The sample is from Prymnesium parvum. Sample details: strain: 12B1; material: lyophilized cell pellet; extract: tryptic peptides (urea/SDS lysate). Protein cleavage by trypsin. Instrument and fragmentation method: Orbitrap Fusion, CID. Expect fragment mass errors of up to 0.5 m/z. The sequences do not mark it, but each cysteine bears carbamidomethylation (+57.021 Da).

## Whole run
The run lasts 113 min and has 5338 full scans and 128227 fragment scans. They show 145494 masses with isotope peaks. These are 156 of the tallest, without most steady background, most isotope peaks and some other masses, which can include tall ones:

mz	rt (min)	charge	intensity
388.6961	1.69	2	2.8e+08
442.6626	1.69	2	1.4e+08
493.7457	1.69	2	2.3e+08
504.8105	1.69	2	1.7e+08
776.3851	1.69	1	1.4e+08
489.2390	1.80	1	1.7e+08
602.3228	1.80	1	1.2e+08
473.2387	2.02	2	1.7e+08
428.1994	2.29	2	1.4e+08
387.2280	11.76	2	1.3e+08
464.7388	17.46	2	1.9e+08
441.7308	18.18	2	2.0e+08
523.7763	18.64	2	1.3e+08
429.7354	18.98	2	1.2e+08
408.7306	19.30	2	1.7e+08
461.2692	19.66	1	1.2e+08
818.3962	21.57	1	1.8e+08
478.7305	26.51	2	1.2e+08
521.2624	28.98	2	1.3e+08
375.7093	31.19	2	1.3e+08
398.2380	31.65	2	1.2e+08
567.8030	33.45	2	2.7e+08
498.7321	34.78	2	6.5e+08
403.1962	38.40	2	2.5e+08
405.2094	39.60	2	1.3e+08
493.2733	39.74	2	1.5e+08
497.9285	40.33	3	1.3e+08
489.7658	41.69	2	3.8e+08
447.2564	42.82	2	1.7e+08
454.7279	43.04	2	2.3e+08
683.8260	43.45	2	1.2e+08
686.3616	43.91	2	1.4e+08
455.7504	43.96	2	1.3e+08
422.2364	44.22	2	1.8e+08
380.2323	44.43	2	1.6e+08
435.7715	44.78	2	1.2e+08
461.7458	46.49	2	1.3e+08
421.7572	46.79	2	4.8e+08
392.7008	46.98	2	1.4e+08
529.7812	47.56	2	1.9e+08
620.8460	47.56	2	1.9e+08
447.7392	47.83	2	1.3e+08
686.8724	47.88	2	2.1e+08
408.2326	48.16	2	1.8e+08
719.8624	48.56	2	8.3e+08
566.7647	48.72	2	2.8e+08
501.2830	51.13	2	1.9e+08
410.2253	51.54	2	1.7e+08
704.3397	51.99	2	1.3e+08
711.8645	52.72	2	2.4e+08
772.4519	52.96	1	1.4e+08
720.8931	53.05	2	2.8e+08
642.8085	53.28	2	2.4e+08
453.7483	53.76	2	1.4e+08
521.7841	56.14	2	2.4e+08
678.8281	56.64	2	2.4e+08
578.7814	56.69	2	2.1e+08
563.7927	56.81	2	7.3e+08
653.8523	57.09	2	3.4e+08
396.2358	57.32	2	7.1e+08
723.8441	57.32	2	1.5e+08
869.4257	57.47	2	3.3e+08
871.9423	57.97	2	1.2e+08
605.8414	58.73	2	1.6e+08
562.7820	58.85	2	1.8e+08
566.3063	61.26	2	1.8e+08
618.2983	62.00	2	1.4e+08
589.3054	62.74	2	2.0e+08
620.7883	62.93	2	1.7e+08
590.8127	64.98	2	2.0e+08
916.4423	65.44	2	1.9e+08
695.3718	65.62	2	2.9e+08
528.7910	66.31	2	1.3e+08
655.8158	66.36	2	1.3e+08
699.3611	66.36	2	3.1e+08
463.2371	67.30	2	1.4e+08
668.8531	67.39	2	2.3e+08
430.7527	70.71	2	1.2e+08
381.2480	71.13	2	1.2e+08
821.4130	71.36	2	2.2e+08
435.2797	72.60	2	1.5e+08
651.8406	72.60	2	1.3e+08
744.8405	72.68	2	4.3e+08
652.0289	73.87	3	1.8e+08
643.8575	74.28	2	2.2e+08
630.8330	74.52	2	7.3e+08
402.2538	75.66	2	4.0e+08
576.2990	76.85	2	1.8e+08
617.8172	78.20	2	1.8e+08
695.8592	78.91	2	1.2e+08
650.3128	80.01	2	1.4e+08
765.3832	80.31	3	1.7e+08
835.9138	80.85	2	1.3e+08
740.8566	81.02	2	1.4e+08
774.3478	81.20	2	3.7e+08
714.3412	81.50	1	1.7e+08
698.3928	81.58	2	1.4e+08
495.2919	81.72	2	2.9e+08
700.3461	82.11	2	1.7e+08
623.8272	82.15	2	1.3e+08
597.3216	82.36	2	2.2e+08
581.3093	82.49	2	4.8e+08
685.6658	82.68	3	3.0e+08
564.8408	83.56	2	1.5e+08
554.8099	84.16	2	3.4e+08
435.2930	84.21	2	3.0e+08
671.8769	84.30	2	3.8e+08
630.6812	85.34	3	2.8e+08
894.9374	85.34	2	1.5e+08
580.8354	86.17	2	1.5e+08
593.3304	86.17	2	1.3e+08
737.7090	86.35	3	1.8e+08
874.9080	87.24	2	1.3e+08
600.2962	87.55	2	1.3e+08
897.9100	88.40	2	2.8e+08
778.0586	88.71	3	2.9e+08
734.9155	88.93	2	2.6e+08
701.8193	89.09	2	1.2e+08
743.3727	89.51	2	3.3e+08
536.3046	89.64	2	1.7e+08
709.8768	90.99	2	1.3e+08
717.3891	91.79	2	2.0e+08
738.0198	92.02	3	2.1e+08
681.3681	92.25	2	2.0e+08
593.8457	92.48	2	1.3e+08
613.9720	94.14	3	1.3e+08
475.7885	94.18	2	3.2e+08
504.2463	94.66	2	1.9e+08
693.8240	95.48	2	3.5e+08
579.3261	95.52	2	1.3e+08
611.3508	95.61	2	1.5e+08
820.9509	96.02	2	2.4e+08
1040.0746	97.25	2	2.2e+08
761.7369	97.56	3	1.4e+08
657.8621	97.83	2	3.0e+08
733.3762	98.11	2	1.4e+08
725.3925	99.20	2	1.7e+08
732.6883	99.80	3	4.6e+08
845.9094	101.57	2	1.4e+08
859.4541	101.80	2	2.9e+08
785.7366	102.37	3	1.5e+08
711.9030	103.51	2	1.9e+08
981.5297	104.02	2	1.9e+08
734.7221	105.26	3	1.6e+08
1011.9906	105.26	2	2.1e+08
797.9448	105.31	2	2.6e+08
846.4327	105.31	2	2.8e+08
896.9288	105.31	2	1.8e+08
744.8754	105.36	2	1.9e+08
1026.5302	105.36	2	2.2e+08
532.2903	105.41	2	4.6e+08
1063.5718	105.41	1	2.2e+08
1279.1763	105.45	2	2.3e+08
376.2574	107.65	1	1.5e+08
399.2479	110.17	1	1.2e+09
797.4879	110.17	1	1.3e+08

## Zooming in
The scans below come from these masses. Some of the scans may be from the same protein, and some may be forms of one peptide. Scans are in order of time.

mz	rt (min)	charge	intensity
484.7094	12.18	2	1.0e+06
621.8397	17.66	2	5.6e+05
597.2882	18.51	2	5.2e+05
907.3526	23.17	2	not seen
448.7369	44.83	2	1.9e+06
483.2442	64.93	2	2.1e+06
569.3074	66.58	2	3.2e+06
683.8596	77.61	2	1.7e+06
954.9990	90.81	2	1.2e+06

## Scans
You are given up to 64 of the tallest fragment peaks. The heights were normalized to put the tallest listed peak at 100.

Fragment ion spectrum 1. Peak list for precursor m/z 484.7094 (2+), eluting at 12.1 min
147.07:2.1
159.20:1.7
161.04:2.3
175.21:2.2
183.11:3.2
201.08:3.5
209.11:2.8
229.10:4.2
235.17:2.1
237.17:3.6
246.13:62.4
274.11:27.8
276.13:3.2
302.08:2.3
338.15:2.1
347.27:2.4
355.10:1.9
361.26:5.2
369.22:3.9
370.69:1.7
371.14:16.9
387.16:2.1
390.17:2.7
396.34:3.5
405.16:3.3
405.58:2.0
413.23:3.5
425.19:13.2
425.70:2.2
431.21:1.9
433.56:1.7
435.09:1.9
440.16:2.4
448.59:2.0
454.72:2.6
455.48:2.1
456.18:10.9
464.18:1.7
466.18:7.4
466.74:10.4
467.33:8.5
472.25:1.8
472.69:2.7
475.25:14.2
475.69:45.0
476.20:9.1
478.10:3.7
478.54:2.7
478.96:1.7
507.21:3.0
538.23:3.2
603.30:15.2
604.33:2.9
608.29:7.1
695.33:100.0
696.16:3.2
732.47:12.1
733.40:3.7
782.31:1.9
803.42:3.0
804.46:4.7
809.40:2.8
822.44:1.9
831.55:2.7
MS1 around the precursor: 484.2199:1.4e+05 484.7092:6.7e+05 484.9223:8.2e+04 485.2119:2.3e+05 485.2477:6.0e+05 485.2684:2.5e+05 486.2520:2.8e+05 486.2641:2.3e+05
Assigned peaks: 695.33 y6; 246.13 a2; 475.69 prec-H2O++; 274.11 b2; 608.29 y5; 361.26 b3; 804.46 b7-H2O; 276.13 y2; 696.16 y6 iso1; 507.21 y4; 347.27 y3; 147.07 y1
First choice: CISTCAEK
Probability correct: 99%
Lower-ranked matches: n/a
Source protein: Mitochondrial import inner membrane translocase subunit (AB1Y20_002163, A0AB34J7Q2)

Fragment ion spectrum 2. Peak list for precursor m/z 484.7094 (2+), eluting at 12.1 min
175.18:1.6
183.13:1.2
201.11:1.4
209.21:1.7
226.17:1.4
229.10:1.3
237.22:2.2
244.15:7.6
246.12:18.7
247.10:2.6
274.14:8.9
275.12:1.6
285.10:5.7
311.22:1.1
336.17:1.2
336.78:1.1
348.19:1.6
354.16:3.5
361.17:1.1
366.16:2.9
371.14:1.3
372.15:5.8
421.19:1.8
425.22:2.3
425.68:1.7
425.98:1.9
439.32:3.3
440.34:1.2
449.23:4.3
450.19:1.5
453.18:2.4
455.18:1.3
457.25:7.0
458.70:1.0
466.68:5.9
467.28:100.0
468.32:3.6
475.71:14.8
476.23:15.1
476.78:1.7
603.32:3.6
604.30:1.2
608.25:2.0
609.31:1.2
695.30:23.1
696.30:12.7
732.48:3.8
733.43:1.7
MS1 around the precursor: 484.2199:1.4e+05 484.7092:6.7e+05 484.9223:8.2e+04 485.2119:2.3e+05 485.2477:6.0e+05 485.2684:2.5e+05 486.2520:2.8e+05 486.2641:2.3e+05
Same precursor as scan 1 and at about the same time. Recurring here: scan 1's b2, y5 and y6.
Assigned peaks: 695.30 y6; 246.12 a2; 475.71 prec-H2O++; 696.30 y6 iso1; 274.14 b2; 608.25 y5
First choice: CISTCAEK
Probability correct: 80%
Lower-ranked matches: none of these [20%]
Source protein: Mitochondrial import inner membrane translocase subunit (AB1Y20_002163, A0AB34J7Q2), if the peptide is right

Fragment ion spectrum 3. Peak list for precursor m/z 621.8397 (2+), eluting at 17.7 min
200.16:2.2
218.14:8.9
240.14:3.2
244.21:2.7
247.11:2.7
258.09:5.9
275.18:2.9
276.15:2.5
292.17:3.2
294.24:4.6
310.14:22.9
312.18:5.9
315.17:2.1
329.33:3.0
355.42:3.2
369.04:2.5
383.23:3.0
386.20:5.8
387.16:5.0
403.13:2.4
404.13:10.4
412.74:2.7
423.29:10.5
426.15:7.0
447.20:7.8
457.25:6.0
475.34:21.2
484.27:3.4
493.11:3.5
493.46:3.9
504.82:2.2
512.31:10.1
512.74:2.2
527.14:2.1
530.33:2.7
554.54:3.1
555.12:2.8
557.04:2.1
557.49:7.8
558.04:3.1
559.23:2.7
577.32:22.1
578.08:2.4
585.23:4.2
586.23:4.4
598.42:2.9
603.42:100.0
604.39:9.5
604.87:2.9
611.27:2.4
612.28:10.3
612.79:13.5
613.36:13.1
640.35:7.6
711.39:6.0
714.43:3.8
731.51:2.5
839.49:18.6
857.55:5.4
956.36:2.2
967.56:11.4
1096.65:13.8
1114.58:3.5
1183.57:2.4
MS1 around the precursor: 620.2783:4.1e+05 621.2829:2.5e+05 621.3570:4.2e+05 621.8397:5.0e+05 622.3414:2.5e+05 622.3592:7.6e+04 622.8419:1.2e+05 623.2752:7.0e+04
Assigned peaks: 603.42 y5; 475.34 b8-H2O++; 839.49 b7; 1096.65 b9; 612.79 prec-H2O++; 967.56 b8; 404.13 y3; 512.31 b4; 604.39 y5 iso1; 640.35 b5; 711.39 b6; 258.09 y2-H2O; 386.20 y3-H2O; 586.23 y5-NH3; 585.23 y5-H2O; 714.43 y6-NH3; 355.42 a3; 383.23 b3; 731.51 y6; 276.15 y2
First choice: RLIEQAQQEK
Probability correct: 99%
Lower-ranked matches: n/a
Source protein: Cilia- and flagella-associated protein 45 (AB1Y20_011796, A0AB34IJ60)

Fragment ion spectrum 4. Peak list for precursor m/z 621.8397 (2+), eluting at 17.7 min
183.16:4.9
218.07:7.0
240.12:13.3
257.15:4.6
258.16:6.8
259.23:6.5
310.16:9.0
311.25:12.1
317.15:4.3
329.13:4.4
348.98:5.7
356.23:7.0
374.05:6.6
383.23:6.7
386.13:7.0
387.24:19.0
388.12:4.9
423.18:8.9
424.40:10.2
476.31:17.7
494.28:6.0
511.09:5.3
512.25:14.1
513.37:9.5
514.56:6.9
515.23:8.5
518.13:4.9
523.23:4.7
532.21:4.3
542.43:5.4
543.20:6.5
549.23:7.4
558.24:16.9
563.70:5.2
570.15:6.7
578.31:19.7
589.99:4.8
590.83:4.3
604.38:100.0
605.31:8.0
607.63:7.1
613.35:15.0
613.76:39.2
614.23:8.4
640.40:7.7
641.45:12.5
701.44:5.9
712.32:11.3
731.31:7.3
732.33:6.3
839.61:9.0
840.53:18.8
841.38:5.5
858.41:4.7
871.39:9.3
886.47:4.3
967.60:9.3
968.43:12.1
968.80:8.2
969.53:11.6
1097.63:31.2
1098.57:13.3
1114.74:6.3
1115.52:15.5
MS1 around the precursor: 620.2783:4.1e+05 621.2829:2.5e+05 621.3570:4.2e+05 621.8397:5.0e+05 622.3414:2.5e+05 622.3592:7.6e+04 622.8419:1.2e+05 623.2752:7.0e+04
Same precursor as scan 3 and at about the same time. The peaks in common include that scan's b3, b4, b5, b7, b8 and y6.
Assigned peaks: 613.76 prec-NH3++; 387.24 y3-NH3; 512.25 b4; 967.60 b8; 839.61 b7; 515.23 y4-NH3; 640.40 b5; 731.31 y6; 258.16 y2-H2O; 383.23 b3; 494.28 b4-H2O; 388.12 y3-NH3 iso1; 532.21 y4
First choice: RLIEQAQQEK
Probability correct: 99%
Lower-ranked matches: n/a
Source protein: Cilia- and flagella-associated protein 45 (AB1Y20_011796, A0AB34IJ60)

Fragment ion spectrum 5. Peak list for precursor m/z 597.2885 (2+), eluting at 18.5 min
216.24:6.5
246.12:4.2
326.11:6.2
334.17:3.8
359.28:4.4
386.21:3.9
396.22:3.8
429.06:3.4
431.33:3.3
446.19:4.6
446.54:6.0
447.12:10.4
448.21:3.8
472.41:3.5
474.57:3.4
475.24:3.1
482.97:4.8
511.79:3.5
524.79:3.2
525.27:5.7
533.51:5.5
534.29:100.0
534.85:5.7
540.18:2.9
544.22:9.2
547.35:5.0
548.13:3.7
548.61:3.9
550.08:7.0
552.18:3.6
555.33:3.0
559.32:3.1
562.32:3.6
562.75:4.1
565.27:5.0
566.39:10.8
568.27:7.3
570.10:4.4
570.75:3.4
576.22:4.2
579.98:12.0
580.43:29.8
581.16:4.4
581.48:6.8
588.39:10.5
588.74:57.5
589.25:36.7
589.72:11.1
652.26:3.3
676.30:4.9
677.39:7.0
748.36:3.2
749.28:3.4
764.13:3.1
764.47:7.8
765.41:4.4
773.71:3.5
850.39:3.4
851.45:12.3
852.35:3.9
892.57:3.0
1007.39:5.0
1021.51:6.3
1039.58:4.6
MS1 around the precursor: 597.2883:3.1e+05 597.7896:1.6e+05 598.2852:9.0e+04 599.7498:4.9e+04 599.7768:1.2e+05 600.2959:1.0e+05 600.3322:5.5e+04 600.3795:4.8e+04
Assigned peaks: 588.74 prec-H2O++; 589.25 prec-NH3++; 216.24 b3; 446.54 y4; 547.35 y5; 359.28 y3; 246.12 y2; 431.33 b5; 748.36 b8
First choice: AGSQSSETSLAR
Probability correct: 99%
Lower-ranked matches: n/a
Source protein: PPM-type phosphatase domain-containing protein (AB1Y20_002232, A0AB34JAI5)

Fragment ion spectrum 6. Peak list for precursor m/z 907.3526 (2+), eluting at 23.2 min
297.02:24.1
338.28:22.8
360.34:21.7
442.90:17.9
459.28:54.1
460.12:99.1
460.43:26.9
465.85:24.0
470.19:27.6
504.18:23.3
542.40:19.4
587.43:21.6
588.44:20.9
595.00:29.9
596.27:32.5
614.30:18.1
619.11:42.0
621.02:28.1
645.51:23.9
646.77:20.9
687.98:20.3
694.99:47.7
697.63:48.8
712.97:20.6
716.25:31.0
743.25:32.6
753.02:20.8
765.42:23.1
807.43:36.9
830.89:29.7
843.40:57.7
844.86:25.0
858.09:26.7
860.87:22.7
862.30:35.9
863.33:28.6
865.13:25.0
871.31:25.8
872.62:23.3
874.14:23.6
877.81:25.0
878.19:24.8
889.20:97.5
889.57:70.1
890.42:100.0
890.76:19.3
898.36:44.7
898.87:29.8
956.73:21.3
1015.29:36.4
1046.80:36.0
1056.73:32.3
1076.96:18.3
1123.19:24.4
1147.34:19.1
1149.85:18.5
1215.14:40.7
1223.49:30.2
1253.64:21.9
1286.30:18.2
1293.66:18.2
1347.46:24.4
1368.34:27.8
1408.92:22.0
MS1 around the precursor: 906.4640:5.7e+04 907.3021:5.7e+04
Assigned peaks: nothing assigned
First choice: unassigned

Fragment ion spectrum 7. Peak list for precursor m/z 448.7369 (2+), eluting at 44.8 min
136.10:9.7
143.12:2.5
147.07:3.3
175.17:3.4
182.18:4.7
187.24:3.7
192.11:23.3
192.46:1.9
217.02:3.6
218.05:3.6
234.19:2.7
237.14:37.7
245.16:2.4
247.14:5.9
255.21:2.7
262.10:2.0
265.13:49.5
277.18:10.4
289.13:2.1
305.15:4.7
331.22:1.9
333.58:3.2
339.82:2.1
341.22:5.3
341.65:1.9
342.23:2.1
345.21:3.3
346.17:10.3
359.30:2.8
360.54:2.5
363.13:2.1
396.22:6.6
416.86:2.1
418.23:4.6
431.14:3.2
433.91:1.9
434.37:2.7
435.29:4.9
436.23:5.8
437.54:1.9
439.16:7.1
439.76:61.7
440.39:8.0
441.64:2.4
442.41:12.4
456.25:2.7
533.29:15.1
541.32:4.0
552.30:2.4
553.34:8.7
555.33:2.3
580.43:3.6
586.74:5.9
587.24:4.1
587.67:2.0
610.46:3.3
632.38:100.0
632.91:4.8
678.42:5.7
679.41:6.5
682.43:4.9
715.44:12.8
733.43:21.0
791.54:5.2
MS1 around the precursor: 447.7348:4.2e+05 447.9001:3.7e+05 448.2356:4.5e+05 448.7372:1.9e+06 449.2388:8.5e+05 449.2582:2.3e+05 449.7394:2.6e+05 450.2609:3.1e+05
Assigned peaks: 632.38 y6; 439.76 prec-H2O++; 265.13 b2; 237.14 a2; 733.43 y7; 533.29 y5; 715.44 y7-H2O; 346.17 b3-H2O; 247.14 b2-H2O; 305.15 y3; 418.23 y4; 147.07 y1; 234.19 y2
First choice: YTVDLASK
Probability correct: 99%
Lower-ranked matches: n/a
Source protein: Cilia- and flagella-associated protein 45 (AB1Y20_011796, A0AB34IJ60)

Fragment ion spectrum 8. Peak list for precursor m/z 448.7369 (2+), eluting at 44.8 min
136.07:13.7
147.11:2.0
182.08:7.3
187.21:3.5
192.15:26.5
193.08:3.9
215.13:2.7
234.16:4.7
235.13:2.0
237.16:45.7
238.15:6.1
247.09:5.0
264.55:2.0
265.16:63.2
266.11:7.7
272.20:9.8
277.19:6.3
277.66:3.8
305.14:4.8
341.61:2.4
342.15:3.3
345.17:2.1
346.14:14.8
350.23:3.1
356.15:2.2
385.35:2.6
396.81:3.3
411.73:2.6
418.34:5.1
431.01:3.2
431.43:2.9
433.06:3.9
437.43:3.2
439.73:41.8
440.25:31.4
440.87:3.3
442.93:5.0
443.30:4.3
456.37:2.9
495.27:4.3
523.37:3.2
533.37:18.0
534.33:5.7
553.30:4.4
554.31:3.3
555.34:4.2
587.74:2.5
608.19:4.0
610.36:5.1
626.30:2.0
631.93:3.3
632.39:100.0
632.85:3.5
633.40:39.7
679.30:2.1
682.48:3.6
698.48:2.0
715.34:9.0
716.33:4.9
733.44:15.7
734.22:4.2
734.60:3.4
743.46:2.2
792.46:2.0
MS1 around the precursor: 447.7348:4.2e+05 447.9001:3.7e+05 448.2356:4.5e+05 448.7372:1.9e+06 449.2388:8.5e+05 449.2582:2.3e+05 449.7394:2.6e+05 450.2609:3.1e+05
The same precursor as scan 7 and at about the same time. Shared peaks include scan 7's b2, y1, y2, y3, y4, y5, y6 and y7.
Assigned peaks: 632.39 y6; 265.16 b2; 237.16 a2; 439.73 prec-H2O++; 533.37 y5; 733.44 y7; 346.14 b3-H2O; 715.34 y7-H2O; 534.33 y5 iso1; 418.34 y4; 247.09 b2-H2O; 305.14 y3; 234.16 y2; 147.11 y1
First choice: YTVDLASK
Probability correct: 99%
Lower-ranked matches: n/a
Source protein: Cilia- and flagella-associated protein 45 (AB1Y20_011796, A0AB34IJ60)

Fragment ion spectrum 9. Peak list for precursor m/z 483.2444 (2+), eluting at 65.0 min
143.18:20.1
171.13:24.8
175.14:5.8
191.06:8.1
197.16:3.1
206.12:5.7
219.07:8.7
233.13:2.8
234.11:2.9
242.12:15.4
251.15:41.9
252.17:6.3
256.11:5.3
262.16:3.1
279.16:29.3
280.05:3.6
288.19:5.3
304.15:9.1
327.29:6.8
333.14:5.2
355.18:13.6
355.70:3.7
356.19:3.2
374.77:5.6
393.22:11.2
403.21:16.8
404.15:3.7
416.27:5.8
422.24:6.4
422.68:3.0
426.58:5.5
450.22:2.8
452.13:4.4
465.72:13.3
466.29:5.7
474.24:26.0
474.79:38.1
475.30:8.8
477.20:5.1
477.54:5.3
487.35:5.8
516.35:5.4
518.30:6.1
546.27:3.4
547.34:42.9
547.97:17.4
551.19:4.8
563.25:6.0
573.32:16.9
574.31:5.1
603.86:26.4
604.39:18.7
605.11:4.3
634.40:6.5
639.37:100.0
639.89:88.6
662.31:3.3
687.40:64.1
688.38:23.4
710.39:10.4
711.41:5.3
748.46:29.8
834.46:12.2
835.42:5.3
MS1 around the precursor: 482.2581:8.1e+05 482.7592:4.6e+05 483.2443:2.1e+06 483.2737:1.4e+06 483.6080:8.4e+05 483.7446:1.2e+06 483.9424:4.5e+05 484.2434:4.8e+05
Assigned peaks: 687.40 y6; 251.15 a2; 279.16 b2; 474.24 prec-H2O++; 688.38 y6 iso1; 573.32 y5; 403.21 y3; 834.46 y7; 393.22 b3; 304.15 y2; 634.40 a6; 422.24 a4; 563.25 b5; 175.14 y1; 516.35 y4; 835.42 y7 iso1; 574.31 y5 iso1; 404.15 y3 iso1; 546.27 b5-NH3; 662.31 b6; 450.22 b4
First choice: MFNGLVER
Probability correct: 99%
Lower-ranked matches: n/a
Source protein: Mitochondrial import inner membrane translocase subunit (AB1Y20_002163, A0AB34J7Q2)

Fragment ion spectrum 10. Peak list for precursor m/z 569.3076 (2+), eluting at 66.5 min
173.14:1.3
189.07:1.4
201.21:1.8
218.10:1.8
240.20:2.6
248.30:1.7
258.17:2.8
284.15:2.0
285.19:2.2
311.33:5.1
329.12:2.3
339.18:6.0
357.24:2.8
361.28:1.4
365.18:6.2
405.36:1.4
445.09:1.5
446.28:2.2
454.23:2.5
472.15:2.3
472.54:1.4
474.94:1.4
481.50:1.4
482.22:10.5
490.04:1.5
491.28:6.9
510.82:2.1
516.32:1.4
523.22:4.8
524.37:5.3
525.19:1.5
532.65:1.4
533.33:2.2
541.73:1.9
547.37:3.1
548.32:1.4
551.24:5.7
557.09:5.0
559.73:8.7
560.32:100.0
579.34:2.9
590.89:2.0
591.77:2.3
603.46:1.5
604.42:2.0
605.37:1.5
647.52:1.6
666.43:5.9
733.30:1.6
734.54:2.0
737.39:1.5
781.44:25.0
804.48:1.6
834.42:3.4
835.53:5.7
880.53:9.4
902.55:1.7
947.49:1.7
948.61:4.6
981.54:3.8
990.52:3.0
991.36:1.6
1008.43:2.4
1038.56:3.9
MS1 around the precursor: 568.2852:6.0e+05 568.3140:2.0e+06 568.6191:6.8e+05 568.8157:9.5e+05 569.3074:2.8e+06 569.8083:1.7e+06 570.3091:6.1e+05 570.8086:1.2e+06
Assigned peaks: 560.32 prec-H2O++; 781.44 y7; 482.22 y9-H2O++; 880.53 y8; 491.28 y9++; 365.18 y3; 339.18 b4-H2O; 666.43 y6; 1038.56 y10; 981.54 y9; 579.34 y5; 258.17 b3; 357.24 b4; 240.20 b3-H2O; 454.23 b5-H2O; 472.15 b5
First choice: VGTVDSTLFAK
Probability correct: 99%
Lower-ranked matches: n/a
Source protein: Cilia- and flagella-associated protein 45 (AB1Y20_011796, A0AB34IJ60)

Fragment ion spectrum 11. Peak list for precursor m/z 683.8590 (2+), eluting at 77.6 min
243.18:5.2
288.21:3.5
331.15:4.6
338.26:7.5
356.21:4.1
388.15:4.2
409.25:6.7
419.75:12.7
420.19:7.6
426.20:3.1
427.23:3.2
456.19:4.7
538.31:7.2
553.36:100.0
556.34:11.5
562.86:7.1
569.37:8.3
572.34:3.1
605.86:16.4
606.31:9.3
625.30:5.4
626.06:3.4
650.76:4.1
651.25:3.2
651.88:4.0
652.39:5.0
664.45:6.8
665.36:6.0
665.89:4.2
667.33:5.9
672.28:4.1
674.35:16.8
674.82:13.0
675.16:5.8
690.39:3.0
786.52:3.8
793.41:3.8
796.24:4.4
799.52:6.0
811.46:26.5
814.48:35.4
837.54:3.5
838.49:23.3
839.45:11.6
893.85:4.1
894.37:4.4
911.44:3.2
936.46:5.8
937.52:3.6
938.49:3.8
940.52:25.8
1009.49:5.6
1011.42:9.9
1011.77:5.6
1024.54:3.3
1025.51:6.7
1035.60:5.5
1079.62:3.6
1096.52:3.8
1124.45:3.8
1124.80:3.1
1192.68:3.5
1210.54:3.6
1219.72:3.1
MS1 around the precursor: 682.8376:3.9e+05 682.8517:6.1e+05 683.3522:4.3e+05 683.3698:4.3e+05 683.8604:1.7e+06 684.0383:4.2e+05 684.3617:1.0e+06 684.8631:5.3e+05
Assigned peaks: 553.36 y5; 814.48 b7; 811.46 y7; 940.52 y8; 674.82 prec-H2O++; 556.34 b5; 1011.42 y9; 338.26 b3-H2O; 538.31 b5-H2O; 562.86 y10++; 664.45 y6-H2O; 409.25 b4-H2O; 667.33 b6-H2O; 243.18 b2; 356.21 b3; 793.41 y7-H2O; 1079.62 b10; 288.21 y2; 1192.68 b11; 427.23 b4; 911.44 b8; 1219.72 y11-H2O
First choice: ELLAEEEPPALR
Probability correct: 99%
Lower-ranked matches: n/a
Source protein: NADPH-dependent 7-cyano-7-deazaguanine reductase N-terminal domain-containing protein (AB1Y20_001889, A0AB34J910)

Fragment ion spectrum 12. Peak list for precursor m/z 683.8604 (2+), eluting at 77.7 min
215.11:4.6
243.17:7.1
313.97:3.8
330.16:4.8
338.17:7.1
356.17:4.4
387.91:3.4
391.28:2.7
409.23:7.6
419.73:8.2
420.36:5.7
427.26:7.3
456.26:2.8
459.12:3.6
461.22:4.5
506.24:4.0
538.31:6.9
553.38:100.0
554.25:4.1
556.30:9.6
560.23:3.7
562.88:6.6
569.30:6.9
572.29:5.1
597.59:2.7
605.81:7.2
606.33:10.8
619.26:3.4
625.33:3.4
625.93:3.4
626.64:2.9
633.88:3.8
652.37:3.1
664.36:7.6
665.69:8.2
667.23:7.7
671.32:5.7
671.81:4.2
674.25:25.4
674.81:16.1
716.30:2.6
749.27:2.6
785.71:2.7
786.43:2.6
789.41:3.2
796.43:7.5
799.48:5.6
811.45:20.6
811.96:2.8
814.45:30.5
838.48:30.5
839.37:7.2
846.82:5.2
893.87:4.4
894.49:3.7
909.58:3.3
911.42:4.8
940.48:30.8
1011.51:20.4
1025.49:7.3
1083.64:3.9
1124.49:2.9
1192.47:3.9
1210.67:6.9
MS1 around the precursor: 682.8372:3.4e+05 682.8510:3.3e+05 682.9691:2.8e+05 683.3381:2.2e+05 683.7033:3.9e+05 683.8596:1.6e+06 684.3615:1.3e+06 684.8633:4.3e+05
Same precursor as scan 11 and at about the same time. Recurring here: that scan's b5, b7, b8, y5, y7, y8, y9 and y10++.
Assigned peaks: 553.38 y5; 940.48 y8; 814.45 b7; 811.45 y7; 1011.51 y9; 674.81 prec-H2O++; 556.30 b5; 664.36 y6-H2O; 409.23 b4-H2O; 796.43 b7-H2O; 427.26 b4; 243.17 b2; 338.17 b3-H2O; 538.31 b5-H2O; 562.88 y10++; 911.42 b8; 215.11 a2; 356.17 b3; 554.25 y5 iso1; 506.24 y9++; 456.26 y4; 786.43 a7
First choice: ELLAEEEPPALR
Probability correct: 99%
Lower-ranked matches: n/a
Source protein: NADPH-dependent 7-cyano-7-deazaguanine reductase N-terminal domain-containing protein (AB1Y20_001889, A0AB34J910)

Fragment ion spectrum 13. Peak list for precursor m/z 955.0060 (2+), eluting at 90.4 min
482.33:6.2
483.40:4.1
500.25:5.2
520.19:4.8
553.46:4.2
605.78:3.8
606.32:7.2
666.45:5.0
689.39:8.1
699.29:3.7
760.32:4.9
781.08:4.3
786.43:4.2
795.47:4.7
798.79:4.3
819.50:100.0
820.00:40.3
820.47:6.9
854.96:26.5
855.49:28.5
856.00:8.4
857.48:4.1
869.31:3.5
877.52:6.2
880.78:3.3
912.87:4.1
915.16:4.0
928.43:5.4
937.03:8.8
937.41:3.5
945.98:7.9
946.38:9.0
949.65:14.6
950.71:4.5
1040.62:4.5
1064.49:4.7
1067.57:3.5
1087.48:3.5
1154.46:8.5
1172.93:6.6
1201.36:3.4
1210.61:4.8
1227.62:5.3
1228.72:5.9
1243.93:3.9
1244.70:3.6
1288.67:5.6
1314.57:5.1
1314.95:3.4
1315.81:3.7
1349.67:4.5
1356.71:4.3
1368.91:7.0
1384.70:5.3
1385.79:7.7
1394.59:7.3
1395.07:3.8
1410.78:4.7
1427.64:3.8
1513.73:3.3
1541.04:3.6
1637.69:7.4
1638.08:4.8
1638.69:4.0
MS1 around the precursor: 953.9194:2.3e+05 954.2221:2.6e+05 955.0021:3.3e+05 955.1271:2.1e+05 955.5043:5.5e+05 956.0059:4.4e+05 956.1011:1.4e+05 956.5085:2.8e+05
Assigned peaks: 819.50 y15++; 854.96 y16++; 949.65 y9; 945.98 prec-H2O++; 482.33 y4; 1227.62 y11; 1314.57 y12; 666.45 y6; 1210.61 y11-NH3; 1064.49 y10; 950.71 y9 iso1; 1356.71 b13; 553.46 y5; 1427.64 b14
First choice: TVAPPESYDPSVLAPIPR
Probability correct: 99%
Lower-ranked matches: n/a
Source protein: NADPH-dependent 7-cyano-7-deazaguanine reductase N-terminal domain-containing protein (AB1Y20_001889, A0AB34J910)

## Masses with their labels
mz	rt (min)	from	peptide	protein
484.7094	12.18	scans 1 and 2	CISTCAEK	Mitochondrial import inner membrane translocase subunit (A0AB34J7Q2)
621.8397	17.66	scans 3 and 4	RLIEQAQQEK	Cilia- and flagella-associated protein 45 (A0AB34IJ60)
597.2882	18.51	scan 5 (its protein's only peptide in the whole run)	AGSQSSETSLAR	PPM-type phosphatase domain-containing protein (A0AB34JAI5) (rests on one peptide)
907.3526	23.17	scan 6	unknown	-
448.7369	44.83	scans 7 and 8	YTVDLASK	Cilia- and flagella-associated protein 45 (A0AB34IJ60)
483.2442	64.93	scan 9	MFNGLVER	Mitochondrial import inner membrane translocase subunit (A0AB34J7Q2)
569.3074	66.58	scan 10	VGTVDSTLFAK	Cilia- and flagella-associated protein 45 (A0AB34IJ60)
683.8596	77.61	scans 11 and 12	ELLAEEEPPALR	NADPH-dependent 7-cyano-7-deazaguanine reductase N-terminal domain-containing protein (A0AB34J910)
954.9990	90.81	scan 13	TVAPPESYDPSVLAPIPR	NADPH-dependent 7-cyano-7-deazaguanine reductase N-terminal domain-containing protein (A0AB34J910)

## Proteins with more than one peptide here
- Scans 1 and 9: 2 peptides of Mitochondrial import inner membrane translocase subunit (AB1Y20_002163, A0AB34J7Q2). These scans cover residues 34-41 and 62-69 of its 101 residues. Scan 2 may belong here too.
- Scans 3, 4, 7, 8 and 10: 3 peptides of Cilia- and flagella-associated protein 45 (AB1Y20_011796, A0AB34IJ60). These scans cover residues 13-23, 383-392 and 483-490 of its 493 residues.
- Scans 11, 12 and 13: 2 peptides of NADPH-dependent 7-cyano-7-deazaguanine reductase N-terminal domain-containing protein (AB1Y20_001889, A0AB34J910). These scans cover residues 16-33 and 131-142 of its 280 residues.